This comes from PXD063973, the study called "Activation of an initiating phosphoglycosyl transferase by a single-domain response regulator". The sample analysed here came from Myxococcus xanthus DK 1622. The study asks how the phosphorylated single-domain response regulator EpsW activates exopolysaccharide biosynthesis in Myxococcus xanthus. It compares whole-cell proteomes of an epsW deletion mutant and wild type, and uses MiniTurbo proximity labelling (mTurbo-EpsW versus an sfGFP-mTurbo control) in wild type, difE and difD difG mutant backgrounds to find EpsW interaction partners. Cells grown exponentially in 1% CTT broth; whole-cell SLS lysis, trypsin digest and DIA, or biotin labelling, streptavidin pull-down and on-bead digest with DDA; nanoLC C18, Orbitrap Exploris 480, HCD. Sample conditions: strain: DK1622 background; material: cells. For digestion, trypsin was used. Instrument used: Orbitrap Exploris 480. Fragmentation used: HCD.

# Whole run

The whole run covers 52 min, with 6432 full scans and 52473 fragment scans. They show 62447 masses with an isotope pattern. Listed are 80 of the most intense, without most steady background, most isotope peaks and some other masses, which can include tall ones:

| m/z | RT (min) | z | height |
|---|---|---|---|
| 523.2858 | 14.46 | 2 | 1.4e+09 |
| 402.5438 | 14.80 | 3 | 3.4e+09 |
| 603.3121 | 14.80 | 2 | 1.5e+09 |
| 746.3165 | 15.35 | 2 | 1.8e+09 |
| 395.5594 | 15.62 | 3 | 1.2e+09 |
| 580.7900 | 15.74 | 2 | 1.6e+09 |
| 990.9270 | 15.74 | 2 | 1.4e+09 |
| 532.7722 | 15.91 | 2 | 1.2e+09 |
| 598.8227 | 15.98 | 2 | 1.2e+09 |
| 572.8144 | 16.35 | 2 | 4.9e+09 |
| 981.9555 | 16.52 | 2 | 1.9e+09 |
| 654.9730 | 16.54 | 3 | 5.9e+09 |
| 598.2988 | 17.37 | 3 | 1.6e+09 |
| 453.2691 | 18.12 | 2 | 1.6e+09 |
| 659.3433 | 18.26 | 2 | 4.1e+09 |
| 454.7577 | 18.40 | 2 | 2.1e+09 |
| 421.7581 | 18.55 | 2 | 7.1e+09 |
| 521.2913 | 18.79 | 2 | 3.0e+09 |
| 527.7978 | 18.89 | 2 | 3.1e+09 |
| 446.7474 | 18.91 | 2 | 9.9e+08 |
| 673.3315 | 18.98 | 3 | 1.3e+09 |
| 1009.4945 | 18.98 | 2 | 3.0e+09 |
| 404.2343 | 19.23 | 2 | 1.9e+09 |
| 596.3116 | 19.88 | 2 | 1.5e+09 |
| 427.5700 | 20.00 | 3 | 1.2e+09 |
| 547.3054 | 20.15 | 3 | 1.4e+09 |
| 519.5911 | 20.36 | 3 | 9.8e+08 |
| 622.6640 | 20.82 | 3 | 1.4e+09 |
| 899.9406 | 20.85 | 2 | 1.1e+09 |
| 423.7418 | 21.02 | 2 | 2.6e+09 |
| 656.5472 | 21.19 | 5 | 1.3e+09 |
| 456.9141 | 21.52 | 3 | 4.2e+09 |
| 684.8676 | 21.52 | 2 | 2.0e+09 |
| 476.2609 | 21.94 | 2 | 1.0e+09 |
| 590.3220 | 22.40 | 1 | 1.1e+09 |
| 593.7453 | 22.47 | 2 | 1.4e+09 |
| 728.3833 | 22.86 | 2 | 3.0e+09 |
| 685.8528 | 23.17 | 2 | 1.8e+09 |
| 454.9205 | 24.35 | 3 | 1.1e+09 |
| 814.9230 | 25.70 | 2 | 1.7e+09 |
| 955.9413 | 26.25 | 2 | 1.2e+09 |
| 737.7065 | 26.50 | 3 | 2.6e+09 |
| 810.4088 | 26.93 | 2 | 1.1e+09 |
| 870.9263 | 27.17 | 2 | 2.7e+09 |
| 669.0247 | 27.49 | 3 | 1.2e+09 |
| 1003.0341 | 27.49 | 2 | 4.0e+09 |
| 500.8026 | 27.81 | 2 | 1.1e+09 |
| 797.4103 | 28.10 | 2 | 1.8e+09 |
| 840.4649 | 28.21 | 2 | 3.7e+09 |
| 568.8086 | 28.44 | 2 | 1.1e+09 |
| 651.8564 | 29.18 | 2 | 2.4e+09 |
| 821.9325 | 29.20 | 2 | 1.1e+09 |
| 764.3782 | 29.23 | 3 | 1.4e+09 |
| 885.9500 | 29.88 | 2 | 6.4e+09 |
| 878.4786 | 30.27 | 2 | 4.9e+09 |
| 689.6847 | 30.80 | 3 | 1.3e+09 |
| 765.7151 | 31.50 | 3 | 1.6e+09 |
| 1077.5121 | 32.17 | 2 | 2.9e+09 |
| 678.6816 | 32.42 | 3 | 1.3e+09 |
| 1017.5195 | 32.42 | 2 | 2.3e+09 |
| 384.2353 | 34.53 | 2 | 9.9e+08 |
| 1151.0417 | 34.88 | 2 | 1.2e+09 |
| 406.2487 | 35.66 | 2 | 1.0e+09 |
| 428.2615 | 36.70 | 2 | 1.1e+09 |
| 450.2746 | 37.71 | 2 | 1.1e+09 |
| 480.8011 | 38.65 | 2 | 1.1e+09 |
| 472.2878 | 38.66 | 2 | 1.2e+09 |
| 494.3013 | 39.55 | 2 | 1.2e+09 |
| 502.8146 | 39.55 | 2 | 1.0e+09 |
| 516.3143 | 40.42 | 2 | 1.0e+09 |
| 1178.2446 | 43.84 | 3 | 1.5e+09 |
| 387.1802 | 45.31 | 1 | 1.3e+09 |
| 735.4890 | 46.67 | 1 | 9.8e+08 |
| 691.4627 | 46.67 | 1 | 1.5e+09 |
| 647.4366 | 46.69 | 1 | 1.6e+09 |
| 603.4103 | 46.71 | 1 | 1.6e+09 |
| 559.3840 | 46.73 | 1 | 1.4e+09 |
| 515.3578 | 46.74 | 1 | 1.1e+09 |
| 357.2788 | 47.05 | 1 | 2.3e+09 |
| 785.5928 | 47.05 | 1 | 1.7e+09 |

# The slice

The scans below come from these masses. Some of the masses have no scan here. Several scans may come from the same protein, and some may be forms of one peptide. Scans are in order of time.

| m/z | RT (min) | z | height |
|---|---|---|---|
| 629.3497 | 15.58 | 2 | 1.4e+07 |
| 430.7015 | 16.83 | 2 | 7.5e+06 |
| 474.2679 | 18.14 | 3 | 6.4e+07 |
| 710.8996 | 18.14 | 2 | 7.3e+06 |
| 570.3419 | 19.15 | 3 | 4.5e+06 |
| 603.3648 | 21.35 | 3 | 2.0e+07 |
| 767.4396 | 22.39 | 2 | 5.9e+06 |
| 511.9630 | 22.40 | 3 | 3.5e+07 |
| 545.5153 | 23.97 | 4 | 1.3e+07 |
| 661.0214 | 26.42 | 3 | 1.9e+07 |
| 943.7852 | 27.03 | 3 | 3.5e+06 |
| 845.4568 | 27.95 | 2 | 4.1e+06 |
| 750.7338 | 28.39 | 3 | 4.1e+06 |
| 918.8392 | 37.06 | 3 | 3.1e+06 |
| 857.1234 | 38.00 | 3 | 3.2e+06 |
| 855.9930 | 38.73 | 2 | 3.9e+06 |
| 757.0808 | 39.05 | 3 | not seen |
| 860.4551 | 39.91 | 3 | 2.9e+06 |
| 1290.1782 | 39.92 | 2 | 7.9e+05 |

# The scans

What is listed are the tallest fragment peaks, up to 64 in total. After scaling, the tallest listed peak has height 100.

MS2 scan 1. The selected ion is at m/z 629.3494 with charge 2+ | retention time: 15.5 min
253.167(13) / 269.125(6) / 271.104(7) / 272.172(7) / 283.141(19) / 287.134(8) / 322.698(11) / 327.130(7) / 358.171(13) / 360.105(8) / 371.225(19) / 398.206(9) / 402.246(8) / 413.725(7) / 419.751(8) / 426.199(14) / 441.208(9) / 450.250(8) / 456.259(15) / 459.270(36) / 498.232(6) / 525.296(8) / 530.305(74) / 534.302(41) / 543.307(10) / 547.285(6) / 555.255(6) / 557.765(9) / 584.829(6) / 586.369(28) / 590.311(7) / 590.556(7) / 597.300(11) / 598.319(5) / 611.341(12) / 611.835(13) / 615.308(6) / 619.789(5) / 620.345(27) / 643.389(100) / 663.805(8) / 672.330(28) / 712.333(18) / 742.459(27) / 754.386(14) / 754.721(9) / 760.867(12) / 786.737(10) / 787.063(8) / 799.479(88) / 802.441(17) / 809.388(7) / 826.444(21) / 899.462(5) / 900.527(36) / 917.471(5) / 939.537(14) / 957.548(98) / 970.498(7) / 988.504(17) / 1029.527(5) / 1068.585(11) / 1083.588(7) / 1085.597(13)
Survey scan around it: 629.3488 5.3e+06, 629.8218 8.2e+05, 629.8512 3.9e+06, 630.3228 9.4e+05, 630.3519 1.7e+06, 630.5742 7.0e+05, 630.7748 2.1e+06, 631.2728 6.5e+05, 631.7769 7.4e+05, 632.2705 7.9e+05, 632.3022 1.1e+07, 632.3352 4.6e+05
Match: ATQGTGVIAGGAVR [99%]
Protein: Small ribosomal subunit protein uS5 (rpsE, Q1D758)
What each peak is: 269.125 = int. TQG-H2O; 283.141 = b3-H2O+; 287.134 = int. TQG; 358.171 = b4+; 402.246 = y4+; 441.208 = b5-H2O+; 459.270 = y5+; 498.232 = b6-H2O+; 530.305 = y6+; 534.302 = y12-H2O++; 543.307 = y12++; 584.829 = y13-H2O++; 597.300 = b7-H2O+; 615.308 = b7+; 620.345 = precursor-H2O++; 643.389 = y7+; 742.459 = y8+; 799.479 = y9+; 900.527 = y10+; 939.537 = y11-H2O+; 957.548 = y11+; 1068.585 = y12-NH3+; 1083.588 = b13+; 1085.597 = y12+

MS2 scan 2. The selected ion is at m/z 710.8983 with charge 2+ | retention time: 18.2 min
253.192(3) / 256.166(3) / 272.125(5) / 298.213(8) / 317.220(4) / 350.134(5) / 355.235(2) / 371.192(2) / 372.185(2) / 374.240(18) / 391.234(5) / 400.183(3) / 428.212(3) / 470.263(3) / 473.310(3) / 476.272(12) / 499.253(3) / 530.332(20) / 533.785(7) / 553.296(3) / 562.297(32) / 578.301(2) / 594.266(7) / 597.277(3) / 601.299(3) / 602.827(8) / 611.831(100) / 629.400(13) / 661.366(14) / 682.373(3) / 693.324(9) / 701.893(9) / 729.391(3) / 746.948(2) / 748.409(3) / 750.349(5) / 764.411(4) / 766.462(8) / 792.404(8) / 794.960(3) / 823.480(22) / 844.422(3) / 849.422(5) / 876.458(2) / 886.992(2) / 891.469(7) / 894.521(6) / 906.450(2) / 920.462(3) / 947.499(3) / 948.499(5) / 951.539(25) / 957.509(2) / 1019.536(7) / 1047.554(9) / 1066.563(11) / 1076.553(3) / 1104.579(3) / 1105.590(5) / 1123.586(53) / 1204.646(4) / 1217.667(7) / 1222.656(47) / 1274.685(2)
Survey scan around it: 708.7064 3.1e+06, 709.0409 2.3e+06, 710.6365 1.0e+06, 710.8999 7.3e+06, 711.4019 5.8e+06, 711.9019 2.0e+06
Match: VVVGDGAGHVGVGLGK [99%]
Protein: Small ribosomal subunit protein uS5 (rpsE, Q1D758)
What each peak is: 256.166 = int. VVG; 272.125 = int. VGD; 298.213 = b3+; 317.220 = y3+; 355.235 = b4+; 371.192 = int. VVGD; 374.240 = y4+; 470.263 = b5+; 473.310 = y5+; 476.272 = y11++; 530.332 = y6+; 533.785 = y12++; 553.296 = y13-H2O++; 562.297 = y13++; 602.827 = y14-H2O++; 611.831 = y14++; 629.400 = y7+; 661.366 = y15++; 701.893 = precursor-H2O++; 764.411 = a9+; 766.462 = y8+; 792.404 = b9+; 823.480 = y9+; 891.469 = b10+; 894.521 = y10+; 948.499 = b11+; 951.539 = y11+; 1047.554 = b12+; 1066.563 = y12+; 1104.579 = b13+; 1123.586 = y13+; 1204.646 = y14-H2O+; 1217.667 = b14+; 1222.656 = y14+; 1274.685 = b15+

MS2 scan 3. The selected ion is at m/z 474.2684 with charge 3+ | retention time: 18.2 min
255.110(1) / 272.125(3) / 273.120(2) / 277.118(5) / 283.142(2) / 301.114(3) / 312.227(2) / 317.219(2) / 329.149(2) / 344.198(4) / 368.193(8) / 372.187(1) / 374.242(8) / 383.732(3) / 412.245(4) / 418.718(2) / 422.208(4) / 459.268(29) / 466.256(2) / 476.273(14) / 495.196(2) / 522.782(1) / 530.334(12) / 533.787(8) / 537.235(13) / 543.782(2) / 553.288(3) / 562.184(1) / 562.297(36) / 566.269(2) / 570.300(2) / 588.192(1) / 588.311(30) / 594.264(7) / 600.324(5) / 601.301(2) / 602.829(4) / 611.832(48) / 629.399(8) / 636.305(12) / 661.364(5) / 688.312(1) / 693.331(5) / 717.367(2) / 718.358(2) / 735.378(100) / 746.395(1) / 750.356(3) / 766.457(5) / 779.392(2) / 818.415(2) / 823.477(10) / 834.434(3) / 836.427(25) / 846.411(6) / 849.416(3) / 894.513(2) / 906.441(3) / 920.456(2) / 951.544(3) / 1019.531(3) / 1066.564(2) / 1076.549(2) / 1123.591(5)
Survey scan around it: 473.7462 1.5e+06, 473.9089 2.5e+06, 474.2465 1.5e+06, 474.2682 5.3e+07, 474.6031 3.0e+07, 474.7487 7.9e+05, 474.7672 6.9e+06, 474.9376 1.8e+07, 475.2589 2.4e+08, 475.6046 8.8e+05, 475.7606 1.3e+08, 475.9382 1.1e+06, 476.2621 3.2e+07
The same neutral mass as scan 2, in a different charge state and at about the same time. Shared peaks include scan 2's y11+, y11++, y12+, y12++, y13+, y13++, y14++ and y15++.
Match: VVVGDGAGHVGVGLGK [99%]
Protein: Small ribosomal subunit protein uS5 (rpsE, Q1D758)
What each peak is: 272.125 = int. VGD; 301.114 = int. GDGA; 317.219 = y3+; 329.149 = int. VGDG; 374.242 = y4+; 383.732 = y8++; 412.245 = y9++; 476.273 = y11++; 530.334 = y6+; 533.787 = y12++; 543.782 = b13-H2O++; 553.288 = y13-H2O++; 562.297 = y13++; 600.324 = b14-H2O++; 602.829 = y14-H2O++; 611.832 = y14++; 629.399 = y7+; 661.364 = y15++; 766.457 = y8+; 823.477 = y9+; 894.513 = y10+; 951.544 = y11+; 1066.564 = y12+; 1123.591 = y13+

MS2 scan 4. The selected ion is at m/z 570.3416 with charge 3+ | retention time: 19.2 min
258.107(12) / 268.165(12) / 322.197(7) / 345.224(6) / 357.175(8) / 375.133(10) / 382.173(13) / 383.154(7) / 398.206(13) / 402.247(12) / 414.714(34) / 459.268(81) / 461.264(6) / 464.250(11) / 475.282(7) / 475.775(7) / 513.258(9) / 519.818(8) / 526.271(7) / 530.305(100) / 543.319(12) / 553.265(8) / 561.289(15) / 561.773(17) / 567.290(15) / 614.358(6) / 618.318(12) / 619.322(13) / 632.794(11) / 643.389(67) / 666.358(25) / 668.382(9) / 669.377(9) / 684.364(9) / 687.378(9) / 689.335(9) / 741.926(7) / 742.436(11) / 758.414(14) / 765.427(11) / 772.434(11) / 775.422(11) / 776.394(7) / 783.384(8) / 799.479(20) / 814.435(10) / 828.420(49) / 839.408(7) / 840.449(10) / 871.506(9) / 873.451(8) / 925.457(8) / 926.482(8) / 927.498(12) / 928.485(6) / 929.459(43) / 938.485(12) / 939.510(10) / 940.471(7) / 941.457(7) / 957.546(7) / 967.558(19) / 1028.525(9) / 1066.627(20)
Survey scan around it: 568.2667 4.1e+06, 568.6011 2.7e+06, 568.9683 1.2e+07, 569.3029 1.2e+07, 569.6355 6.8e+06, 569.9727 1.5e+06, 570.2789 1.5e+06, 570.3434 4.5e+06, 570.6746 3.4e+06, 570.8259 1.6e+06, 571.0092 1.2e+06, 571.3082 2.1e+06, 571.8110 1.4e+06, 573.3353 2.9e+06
Against scan 1, this peptide measures about 451.32 Da heavier. Recurring here: scan 1's y4+, y5+, y6+, y7+, y9+ and y11+. Moved by the same mass: scan 1's b7+ to 1066.627 (b11+ here).
Match: LLKPATQGTGVIAGGAVR [99%]
Protein: Small ribosomal subunit protein uS5 (rpsE, Q1D758)
What each peak is: 322.197 = y7++; 345.224 = y3+; 398.206 = int. PATQ; 402.247 = y4+; 459.268 = y5+; 475.282 = b10-H2O++; 530.305 = y6+; 643.389 = y7+; 741.926 = y16++; 799.479 = y9+; 957.546 = y11+; 967.558 = b10+; 1066.627 = b11+

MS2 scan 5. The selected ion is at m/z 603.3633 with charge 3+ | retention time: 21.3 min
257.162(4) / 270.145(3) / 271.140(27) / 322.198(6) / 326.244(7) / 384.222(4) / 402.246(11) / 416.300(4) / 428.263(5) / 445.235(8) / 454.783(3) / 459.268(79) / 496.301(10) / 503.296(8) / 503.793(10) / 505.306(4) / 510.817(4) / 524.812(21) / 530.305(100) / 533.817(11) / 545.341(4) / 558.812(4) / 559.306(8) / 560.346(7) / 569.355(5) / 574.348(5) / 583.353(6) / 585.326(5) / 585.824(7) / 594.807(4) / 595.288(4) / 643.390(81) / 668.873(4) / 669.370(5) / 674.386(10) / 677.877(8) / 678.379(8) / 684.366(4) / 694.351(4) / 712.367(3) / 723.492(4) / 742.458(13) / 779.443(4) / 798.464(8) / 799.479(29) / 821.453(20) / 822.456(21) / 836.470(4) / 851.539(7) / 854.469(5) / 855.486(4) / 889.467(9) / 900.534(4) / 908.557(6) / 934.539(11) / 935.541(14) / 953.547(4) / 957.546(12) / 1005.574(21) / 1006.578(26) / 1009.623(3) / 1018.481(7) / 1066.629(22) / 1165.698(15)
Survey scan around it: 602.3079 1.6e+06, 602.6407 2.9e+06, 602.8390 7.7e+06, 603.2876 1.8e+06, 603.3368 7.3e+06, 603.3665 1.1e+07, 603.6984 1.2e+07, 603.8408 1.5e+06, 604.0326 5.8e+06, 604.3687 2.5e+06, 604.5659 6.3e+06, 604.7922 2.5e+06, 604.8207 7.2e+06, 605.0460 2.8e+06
Against scan 4, the neutral mass is about 99.07 Da heavier. The peaks in common include that scan's y4+, y5+, y6+, y7+, y7++, y9+ and y11+. Moved by the same mass: scan 4's b10+ to 1066.629 (b11+ here), b11+ to 1165.698 (b12+ here).
Match: VLLKPATQGTGVIAGGAVR [99%]
Protein: Small ribosomal subunit protein uS5 (rpsE, Q1D758)
What each peak is: 257.162 = y2-NH3+; 270.145 = int. PAT; 322.198 = y7++; 326.244 = b3+; 402.246 = y4+; 454.783 = b9++; 459.268 = y5+; 496.301 = b10-H2O++; 505.306 = b10++; 524.812 = b11-H2O++; 530.305 = y6+; 533.817 = b11++; 574.348 = b12-H2O++; 583.353 = b12++; 643.390 = y7+; 668.873 = y15-H2O++; 669.370 = y15-H2O++ iso1; 677.877 = y15++; 678.379 = y15++ iso1; 742.458 = y8+; 798.464 = y17++; 799.479 = y9+; 851.539 = b8+; 900.534 = y10+; 908.557 = b9+; 957.546 = y11+; 1066.629 = b11+; 1165.698 = b12+

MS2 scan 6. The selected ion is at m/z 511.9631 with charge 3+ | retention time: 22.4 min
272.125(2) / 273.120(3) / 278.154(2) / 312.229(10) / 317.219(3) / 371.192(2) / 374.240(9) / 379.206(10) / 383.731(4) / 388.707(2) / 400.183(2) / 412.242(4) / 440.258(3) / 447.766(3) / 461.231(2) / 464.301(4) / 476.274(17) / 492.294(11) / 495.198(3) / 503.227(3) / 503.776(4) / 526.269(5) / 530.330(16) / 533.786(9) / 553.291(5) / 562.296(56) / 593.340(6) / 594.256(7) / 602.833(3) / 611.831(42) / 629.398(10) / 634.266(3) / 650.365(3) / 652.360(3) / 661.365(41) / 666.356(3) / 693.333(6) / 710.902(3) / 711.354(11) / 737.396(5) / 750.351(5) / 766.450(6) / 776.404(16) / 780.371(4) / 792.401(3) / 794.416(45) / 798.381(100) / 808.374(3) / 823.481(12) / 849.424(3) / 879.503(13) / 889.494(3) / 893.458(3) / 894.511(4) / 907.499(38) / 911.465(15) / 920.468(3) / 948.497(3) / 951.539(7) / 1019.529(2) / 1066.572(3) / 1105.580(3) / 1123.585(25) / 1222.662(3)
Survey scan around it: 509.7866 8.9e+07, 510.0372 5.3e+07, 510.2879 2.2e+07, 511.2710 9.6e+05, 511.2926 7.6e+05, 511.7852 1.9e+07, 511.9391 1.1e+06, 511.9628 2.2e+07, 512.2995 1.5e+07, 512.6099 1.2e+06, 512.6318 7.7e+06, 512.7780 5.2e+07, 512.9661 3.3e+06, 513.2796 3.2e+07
Against scan 3, this peptide measures about 113.08 Da heavier. Shared peaks include that scan's y11+, y11++, y12+, y12++, y13+, y13++, y14++ and y15++.
Match: LVVVGDGAGHVGVGLGK [99%]
Protein: Small ribosomal subunit protein uS5 (rpsE, Q1D758)
What each peak is: 272.125 = int. VGD; 312.229 = b3+; 317.219 = y3+; 371.192 = int. VVGD; 374.240 = y4+; 383.731 = y8++; 412.242 = y9++; 447.766 = y10++; 476.274 = y11++; 530.330 = y6+; 533.786 = y12++; 553.291 = y13-H2O++; 562.296 = y13++; 602.833 = y14-H2O++; 611.831 = y14++; 629.398 = y7+; 652.360 = y15-H2O++; 661.365 = y15++; 710.902 = y16++; 766.450 = y8+; 823.481 = y9+; 894.511 = y10+; 951.539 = y11+; 1066.572 = y12+; 1105.580 = y13-H2O+; 1123.585 = y13+; 1222.662 = y14+

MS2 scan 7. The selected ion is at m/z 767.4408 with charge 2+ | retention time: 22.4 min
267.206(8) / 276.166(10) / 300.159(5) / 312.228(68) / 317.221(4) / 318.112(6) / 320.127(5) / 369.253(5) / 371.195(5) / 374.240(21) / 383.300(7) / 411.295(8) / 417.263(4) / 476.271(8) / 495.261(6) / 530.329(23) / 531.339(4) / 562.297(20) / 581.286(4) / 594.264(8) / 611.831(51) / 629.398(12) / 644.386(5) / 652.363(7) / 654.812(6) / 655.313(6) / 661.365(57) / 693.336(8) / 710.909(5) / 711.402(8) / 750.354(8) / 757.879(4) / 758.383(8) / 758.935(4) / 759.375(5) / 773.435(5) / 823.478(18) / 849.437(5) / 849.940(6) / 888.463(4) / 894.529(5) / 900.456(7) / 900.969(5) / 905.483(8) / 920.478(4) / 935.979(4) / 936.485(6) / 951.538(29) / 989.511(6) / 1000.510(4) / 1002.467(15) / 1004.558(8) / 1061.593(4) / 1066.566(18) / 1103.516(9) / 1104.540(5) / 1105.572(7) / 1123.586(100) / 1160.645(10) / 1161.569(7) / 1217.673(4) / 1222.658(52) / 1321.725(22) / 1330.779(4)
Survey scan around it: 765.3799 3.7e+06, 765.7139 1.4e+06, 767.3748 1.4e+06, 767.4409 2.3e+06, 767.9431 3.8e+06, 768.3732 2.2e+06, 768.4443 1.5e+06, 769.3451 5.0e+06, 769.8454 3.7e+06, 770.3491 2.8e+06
Same neutral mass as scan 6, at another charge and at about the same time. Recurring here: that scan's y11+, y11++, y12+, y13+, y13++, y14+, y14++ and y15++.
Match: LVVVGDGAGHVGVGLGK [99%]
Protein: Small ribosomal subunit protein uS5 (rpsE, Q1D758)
What each peak is: 312.228 = b3+; 317.221 = y3+; 371.195 = int. VVGD; 374.240 = y4+; 383.300 = a4+; 411.295 = b4+; 476.271 = y11++; 530.329 = y6+; 562.297 = y13++; 611.831 = y14++; 629.398 = y7+; 652.363 = y15-H2O++; 661.365 = y15++; 711.402 = b8+; 758.935 = precursor-NH3++; 823.478 = y9+; 905.483 = b10+; 951.538 = y11+; 1004.558 = b11+; 1066.566 = y12+; 1105.572 = y13-H2O+; 1123.586 = y13+; 1160.645 = b13+; 1217.673 = b14+; 1222.658 = y14+; 1321.725 = y15+

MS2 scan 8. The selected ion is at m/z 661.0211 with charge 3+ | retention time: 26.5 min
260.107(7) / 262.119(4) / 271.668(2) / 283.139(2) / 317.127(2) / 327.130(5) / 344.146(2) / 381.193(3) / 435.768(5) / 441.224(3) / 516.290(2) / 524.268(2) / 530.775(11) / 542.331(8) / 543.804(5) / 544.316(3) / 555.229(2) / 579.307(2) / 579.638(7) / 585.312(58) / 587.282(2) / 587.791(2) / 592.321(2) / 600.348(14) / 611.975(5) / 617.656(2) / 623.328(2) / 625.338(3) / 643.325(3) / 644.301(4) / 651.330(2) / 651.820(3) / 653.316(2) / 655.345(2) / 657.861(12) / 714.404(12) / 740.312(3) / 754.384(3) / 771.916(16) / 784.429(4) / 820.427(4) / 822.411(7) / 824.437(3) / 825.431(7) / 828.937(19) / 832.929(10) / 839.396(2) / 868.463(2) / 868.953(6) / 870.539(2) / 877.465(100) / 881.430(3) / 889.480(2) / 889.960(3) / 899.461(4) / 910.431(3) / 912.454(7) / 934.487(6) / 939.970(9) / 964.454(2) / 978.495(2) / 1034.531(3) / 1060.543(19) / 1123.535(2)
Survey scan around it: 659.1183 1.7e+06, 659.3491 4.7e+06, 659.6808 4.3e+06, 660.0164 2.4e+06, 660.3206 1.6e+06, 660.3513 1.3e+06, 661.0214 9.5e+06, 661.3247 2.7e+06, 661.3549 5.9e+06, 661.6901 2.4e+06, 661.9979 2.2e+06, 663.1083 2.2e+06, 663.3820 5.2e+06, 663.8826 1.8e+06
Match: INPNDLDLTDRVVNINR [99%]
Protein: Small ribosomal subunit protein uS5 (rpsE, Q1D758)
What each peak is: 327.130 = int. PND; 344.146 = int. DLD; 435.768 = y7++; 516.290 = y4+; 543.804 = y9++; 585.312 = y15+++; 600.348 = y10++; 623.328 = y16+++; 655.345 = precursor-NH3+++; 657.861 = y11++; 714.404 = y12++; 771.916 = y13++; 820.427 = y14-NH3++; 828.937 = y14++; 868.463 = y15-H2O++; 868.953 = y15-NH3++; 877.465 = y15++; 934.487 = y16++; 978.495 = b9-H2O+

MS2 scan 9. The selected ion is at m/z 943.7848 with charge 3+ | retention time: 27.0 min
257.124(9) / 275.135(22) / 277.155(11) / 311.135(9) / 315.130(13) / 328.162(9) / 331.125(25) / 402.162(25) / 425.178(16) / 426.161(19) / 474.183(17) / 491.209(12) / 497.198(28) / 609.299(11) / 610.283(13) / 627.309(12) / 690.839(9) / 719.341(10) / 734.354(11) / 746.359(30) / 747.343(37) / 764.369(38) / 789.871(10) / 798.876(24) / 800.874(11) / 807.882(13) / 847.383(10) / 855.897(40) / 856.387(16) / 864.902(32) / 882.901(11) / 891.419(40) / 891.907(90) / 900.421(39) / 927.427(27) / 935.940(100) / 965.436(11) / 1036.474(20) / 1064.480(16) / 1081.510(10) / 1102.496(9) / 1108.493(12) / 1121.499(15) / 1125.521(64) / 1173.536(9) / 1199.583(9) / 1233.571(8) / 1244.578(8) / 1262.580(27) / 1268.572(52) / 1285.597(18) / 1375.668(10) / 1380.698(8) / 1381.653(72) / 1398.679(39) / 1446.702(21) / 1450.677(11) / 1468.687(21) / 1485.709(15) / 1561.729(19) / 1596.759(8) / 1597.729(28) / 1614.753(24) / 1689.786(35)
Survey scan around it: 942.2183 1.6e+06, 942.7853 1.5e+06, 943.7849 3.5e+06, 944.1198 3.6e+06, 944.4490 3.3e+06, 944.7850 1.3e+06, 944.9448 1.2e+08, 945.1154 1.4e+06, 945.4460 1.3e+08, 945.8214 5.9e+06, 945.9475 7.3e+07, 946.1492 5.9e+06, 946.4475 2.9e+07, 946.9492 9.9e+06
Match: IYYATESLGSGAHFVSPGTTGAPC(cam)MVR [60%]; something else [40%]
Protein: Lipoprotein (MXAN_1689, Q1DBN2), if the peptide is right
What each peak is: 277.155 = b2+; 789.871 = b15-H2O++; 798.876 = b15++; 891.419 = y8+; 935.940 = y19-H2O++; 1036.474 = y21-NH3++; 1233.571 = y12+; 1268.572 = y25-NH3++; 1596.759 = b15+

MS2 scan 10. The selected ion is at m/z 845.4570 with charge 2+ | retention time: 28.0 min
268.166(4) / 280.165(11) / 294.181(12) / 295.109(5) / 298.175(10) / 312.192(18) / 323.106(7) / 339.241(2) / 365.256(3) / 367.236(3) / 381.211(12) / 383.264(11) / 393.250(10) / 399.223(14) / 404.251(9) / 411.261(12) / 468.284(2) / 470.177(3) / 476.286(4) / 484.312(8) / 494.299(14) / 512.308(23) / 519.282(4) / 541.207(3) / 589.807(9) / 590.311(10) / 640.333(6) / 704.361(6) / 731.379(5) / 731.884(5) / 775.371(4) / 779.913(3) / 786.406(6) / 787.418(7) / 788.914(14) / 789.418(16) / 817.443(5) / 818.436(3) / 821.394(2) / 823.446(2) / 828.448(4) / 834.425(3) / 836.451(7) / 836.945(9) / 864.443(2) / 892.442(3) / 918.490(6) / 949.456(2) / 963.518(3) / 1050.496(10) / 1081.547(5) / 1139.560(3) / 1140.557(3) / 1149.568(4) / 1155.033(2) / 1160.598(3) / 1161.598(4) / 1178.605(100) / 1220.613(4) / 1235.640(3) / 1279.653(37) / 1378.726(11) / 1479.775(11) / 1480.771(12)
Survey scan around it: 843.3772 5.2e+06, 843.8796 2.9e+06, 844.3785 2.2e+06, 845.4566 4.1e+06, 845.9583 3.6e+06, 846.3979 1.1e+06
Match: LPTVTPYTLNADGSLK [99%]
Protein: Lipoprotein (MXAN_1689, Q1DBN2)
What each peak is: 280.165 = int. PTV-H2O; 294.181 = b3-H2O+; 298.175 = int. PTV; 312.192 = b3+; 383.264 = a4+; 393.250 = b4-H2O+; 399.223 = int. PTVT; 404.251 = y4+; 411.261 = b4+; 484.312 = a5+; 494.299 = b5-H2O+; 512.308 = b5+; 519.282 = y5+; 589.807 = y11++; 590.311 = y6+; 640.333 = y12++; 704.361 = y7+; 731.379 = y14-H2O++; 731.884 = y14-H2O++ iso1; 779.913 = y15-H2O++; 788.914 = y15++; 789.418 = y15++ iso1; 817.443 = y8+; 836.451 = precursor-H2O++; 836.945 = precursor-NH3++; 918.490 = y9+; 1081.547 = y10+; 1160.598 = y11-H2O+; 1178.605 = y11+; 1279.653 = y12+; 1378.726 = y13+; 1479.775 = y14+; 1480.771 = y14+ iso1

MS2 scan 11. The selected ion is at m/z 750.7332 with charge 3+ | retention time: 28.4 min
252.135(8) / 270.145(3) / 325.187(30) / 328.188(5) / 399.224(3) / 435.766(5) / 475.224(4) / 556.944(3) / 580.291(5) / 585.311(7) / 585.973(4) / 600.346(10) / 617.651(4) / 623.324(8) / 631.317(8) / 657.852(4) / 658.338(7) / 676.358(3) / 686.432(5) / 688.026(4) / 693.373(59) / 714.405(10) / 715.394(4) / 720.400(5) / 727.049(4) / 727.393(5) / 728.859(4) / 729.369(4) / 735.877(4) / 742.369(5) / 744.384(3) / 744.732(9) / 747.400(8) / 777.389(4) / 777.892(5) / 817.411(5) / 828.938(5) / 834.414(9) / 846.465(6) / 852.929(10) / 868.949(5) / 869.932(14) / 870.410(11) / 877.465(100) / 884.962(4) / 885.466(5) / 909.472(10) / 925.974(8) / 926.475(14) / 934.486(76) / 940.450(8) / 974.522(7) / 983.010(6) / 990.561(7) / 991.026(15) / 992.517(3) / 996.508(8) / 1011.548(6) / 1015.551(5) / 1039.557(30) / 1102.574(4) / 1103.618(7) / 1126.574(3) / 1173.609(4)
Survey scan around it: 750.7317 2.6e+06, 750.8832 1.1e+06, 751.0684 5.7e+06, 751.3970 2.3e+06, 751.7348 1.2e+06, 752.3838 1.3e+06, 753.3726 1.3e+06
Against scan 8, this peptide measures about 269.14 Da heavier. Recurring here: scan 8's y7++, y10++, y11++, y12++, y14++, y15++ and y16++.
Match: ATPINPNDLDLTDRVVNINR [90%]
Protein: Small ribosomal subunit protein uS5 (rpsE, Q1D758)
What each peak is: 252.135 = b3-H2O+; 270.145 = b3+; 325.187 = int. PIN; 435.766 = y7++; 600.346 = y10++; 657.852 = y11++; 693.373 = y18+++; 714.405 = y12++; 727.049 = y19+++; 744.732 = precursor-H2O+++; 828.938 = y14++; 868.949 = y15-NH3++; 877.465 = y15++; 925.974 = y16-NH3++; 926.475 = y16-NH3++ iso1; 934.486 = y16++; 991.026 = y17++; 1039.557 = y18++

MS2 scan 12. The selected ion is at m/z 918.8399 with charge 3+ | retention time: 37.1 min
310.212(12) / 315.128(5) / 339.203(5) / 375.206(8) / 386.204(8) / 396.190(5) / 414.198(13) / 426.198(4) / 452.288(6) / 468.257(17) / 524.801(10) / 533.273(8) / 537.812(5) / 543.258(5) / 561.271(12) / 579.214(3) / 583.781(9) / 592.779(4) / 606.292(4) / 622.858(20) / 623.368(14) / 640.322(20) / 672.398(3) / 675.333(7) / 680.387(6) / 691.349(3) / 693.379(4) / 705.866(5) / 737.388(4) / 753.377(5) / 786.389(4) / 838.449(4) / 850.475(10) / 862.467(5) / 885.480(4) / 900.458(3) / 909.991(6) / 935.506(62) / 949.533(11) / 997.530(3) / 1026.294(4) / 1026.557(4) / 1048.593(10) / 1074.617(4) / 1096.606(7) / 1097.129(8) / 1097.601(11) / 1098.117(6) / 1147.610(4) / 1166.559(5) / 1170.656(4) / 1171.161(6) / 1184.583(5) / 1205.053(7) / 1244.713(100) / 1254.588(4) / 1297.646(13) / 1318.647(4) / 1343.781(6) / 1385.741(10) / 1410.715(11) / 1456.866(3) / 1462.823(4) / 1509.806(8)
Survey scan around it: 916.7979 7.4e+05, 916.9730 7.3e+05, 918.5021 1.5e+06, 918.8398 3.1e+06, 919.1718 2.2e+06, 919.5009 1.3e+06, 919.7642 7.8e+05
Match: AGEGVFPVDNPTLLVPVLPASPHTVAR at M+1 [90%]
Protein: Uncharacterized protein (MXAN_2346, Q1D9V7)
What each peak is: 310.212 = int. LVP; 315.128 = b4+; 375.206 = y7-H2O++; 386.204 = a5+; 396.190 = b5-H2O+; 414.198 = b5+; 426.198 = int. PVDN; 468.257 = y9++; 524.801 = y10++; 533.273 = a6+; 543.258 = b6-H2O+; 561.271 = b6+; 622.858 = y12++; 672.398 = y13++; 680.387 = y6+; 838.449 = y8+; 935.506 = y9+; 1048.593 = y10+; 1097.129 = y21++; 1166.559 = b12-H2O+; 1170.656 = y22++; 1171.161 = y22++ iso1; 1244.713 = y12+; 1297.646 = b13+; 1343.781 = y13+; 1410.715 = b14+; 1456.866 = y14+; 1509.806 = b15+

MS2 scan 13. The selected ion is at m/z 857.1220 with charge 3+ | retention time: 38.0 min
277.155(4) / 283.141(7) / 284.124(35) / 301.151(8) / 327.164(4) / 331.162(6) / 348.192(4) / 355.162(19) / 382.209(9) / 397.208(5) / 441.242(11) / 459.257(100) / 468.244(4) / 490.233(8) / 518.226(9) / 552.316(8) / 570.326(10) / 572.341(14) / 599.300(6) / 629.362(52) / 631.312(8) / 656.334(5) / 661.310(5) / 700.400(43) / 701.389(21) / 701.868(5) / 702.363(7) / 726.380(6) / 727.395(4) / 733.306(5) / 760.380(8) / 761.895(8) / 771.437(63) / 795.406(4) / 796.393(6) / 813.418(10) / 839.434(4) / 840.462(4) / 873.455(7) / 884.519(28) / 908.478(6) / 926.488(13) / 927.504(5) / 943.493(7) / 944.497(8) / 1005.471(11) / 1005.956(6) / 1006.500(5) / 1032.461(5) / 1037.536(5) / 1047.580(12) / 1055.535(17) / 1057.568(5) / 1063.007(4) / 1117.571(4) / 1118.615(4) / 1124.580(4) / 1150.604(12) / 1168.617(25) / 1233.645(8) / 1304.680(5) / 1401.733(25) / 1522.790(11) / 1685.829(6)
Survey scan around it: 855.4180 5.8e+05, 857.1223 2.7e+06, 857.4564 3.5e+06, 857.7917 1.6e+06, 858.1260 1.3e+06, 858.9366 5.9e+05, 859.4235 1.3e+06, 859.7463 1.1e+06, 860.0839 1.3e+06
Match: AQTVGIGDAIELPADAYIAAGLPGTGK [99%]
Protein: Lipoprotein (MXAN_1689, Q1DBN2)
What each peak is: 277.155 = int. YI; 283.141 = b3-H2O+; 284.124 = b3-NH3+; 301.151 = b3+; 348.192 = int. AYI; 355.162 = int. PADA; 382.209 = b4-H2O+; 397.208 = int. LPAD; 441.242 = y5-H2O+; 459.257 = y5+; 518.226 = int. PADAY; 552.316 = b6-H2O+; 570.326 = b6+; 572.341 = y6+; 629.362 = y7+; 631.312 = int. PADAYI; 700.400 = y8+; 771.437 = y9+; 795.406 = b9-H2O+; 796.393 = b9-NH3+; 813.418 = b9+; 884.519 = y10+; 908.478 = b10-H2O+; 926.488 = b10+; 1037.536 = b11-H2O+; 1047.580 = y11+; 1055.535 = b11+; 1118.615 = y12+; 1150.604 = b12-H2O+; 1168.617 = b12+; 1233.645 = y13+; 1304.680 = y14+; 1401.733 = y15+; 1522.790 = b16+; 1685.829 = b17+

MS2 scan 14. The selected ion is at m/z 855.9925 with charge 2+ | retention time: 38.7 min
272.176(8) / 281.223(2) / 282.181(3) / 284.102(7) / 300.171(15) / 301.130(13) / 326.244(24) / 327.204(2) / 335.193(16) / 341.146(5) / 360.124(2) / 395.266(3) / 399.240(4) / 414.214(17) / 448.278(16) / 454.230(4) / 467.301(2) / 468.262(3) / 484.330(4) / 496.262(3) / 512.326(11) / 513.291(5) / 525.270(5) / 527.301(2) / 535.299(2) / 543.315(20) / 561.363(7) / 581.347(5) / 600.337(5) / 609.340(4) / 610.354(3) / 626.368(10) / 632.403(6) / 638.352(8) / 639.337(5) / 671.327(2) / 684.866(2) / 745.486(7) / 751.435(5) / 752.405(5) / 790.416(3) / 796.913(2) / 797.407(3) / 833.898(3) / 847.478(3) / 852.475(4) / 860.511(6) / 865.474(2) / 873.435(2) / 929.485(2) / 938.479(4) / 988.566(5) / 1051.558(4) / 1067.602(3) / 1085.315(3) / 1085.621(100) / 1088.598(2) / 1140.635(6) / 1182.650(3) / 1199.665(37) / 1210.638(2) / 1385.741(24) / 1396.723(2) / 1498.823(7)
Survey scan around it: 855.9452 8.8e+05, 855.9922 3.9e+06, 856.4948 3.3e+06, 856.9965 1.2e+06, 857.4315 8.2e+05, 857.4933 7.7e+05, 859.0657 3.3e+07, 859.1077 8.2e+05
Match: LVIWNPQDLAIITSK [99%]
Protein: Lipoprotein (MXAN_1689, Q1DBN2)
What each peak is: 272.176 = int. IW-CO; 300.171 = int. IW; 301.130 = int. WN; 326.244 = b3+; 335.193 = y3+; 341.146 = int. PQD; 399.240 = int. VIW; 414.214 = int. IWN; 448.278 = y4+; 454.230 = int. PQDL; 484.330 = a4+; 512.326 = b4+; 525.270 = int. PQDLA; 543.315 = y10++; 561.363 = y5+; 600.337 = y11++; 609.340 = b5-NH3+; 626.368 = b5+; 632.403 = y6+; 638.352 = int. PQDLAI; 684.866 = y12-NH3++; 745.486 = y7+; 847.478 = precursor-NH3++; 860.511 = y8+; 988.566 = y9+; 1067.602 = y10-H2O+; 1085.621 = y10+; 1182.650 = y11-NH3+; 1199.665 = y11+; 1385.741 = y12+; 1498.823 = y13+

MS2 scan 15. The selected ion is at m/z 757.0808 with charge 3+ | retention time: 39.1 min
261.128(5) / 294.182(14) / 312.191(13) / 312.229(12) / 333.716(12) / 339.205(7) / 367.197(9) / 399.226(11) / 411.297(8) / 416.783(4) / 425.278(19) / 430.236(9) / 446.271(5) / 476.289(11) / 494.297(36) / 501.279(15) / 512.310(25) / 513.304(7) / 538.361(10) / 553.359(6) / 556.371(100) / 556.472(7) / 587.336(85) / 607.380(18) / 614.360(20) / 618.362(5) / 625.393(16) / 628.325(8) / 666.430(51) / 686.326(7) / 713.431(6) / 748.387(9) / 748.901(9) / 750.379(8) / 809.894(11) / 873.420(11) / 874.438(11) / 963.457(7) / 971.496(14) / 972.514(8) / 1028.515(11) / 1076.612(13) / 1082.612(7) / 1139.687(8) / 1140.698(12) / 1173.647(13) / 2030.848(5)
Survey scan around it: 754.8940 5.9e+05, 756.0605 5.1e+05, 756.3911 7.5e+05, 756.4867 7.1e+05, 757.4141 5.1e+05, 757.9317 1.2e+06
Match: VLVVLPC(cam)YNESESLPALLPR [90%]
Protein: Glycosyl transferase, group 2 family protein (MXAN_4617, Q1D3I8)
What each peak is: 312.229 = b3+; 333.716 = y6++; 411.297 = b4+; 666.430 = y6+; 873.420 = y15++; 1082.612 = y10+

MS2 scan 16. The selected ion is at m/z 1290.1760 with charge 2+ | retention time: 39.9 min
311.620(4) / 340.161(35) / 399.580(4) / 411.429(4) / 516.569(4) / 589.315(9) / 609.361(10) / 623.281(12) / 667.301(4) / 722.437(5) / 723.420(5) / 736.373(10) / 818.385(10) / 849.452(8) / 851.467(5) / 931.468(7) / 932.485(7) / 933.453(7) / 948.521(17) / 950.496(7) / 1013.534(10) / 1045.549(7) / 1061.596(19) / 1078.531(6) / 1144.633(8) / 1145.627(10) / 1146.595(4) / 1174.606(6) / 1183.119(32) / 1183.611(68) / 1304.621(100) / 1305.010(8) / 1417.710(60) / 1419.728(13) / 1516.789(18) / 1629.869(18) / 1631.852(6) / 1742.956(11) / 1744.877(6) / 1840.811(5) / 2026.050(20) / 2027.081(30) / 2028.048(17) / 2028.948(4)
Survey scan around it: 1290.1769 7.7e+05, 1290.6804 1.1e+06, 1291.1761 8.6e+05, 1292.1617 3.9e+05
Match: TIPQNPGELLVLPEFINDNAQTR [99%]
Protein: Lipoprotein (MXAN_1689, Q1DBN2)
What each peak is: 340.161 = int. PQN; 589.315 = y5+; 609.361 = int. PGELLV; 623.281 = int. PQNPGE; 818.385 = y7+; 931.468 = y8+; 932.485 = b9-H2O+; 933.453 = b9-NH3+; 950.496 = b9+; 1013.534 = y18++; 1078.531 = y9+; 1144.633 = b11-H2O+; 1145.627 = b11-NH3+; 1174.606 = y21-NH3++; 1183.119 = y21++; 1183.611 = y21++ iso1; 1304.621 = y11+; 1417.710 = y12+; 1516.789 = y13+; 1629.869 = y14+; 1631.852 = b15-NH3+; 1742.956 = y15+; 2026.050 = y18+

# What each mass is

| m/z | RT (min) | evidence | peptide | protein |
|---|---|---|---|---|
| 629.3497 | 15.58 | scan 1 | ATQGTGVIAGGAVR | rpsE |
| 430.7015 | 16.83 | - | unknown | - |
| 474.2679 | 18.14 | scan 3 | VVVGDGAGHVGVGLGK | rpsE |
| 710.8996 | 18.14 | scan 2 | VVVGDGAGHVGVGLGK | rpsE |
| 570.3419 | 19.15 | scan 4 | LLKPATQGTGVIAGGAVR | rpsE |
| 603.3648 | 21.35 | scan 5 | VLLKPATQGTGVIAGGAVR | rpsE |
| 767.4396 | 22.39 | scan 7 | LVVVGDGAGHVGVGLGK | rpsE |
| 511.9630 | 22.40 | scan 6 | LVVVGDGAGHVGVGLGK | rpsE |
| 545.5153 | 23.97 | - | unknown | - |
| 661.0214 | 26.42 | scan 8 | INPNDLDLTDRVVNINR | rpsE |
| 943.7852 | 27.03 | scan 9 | IYYATESLGSGAHFVSPGTTGAPC(cam)MVR (uncertain) | Lipoprotein (Q1DBN2), if the peptide is right |
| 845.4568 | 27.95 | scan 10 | LPTVTPYTLNADGSLK | Lipoprotein (Q1DBN2) |
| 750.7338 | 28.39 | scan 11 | ATPINPNDLDLTDRVVNINR | rpsE |
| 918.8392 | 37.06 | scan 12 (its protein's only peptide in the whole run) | AGEGVFPVDNPTLLVPVLPASPHTVAR at M+1 | Uncharacterized protein (Q1D9V7) (rests on one peptide) |
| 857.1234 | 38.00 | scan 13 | AQTVGIGDAIELPADAYIAAGLPGTGK | Lipoprotein (Q1DBN2) |
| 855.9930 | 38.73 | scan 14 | LVIWNPQDLAIITSK | Lipoprotein (Q1DBN2) |
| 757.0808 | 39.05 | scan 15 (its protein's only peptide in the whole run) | VLVVLPC(cam)YNESESLPALLPR | Glycosyl transferase, group 2 family protein (Q1D3I8) (rests on one peptide) |
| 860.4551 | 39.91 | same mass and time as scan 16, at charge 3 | TIPQNPGELLVLPEFINDNAQTR | Lipoprotein (Q1DBN2) |
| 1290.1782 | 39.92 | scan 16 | TIPQNPGELLVLPEFINDNAQTR | Lipoprotein (Q1DBN2) |

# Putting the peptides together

- Scans 1, 2, 3, 4, 5, 6, 7, 8 and 11: 7 peptides of Small ribosomal subunit protein uS5 (rpsE, Q1D758). These scans cover residues 2-21, 37-53 and 95-113 of its 173 residues.
- Scans 10, 13, 14 and 16: 4 peptides of Lipoprotein (MXAN_1689, Q1DBN2). These scans cover residues 62-88, 96-111, 151-165 and 372-394 of its 422 residues. Scan 9 may belong here too.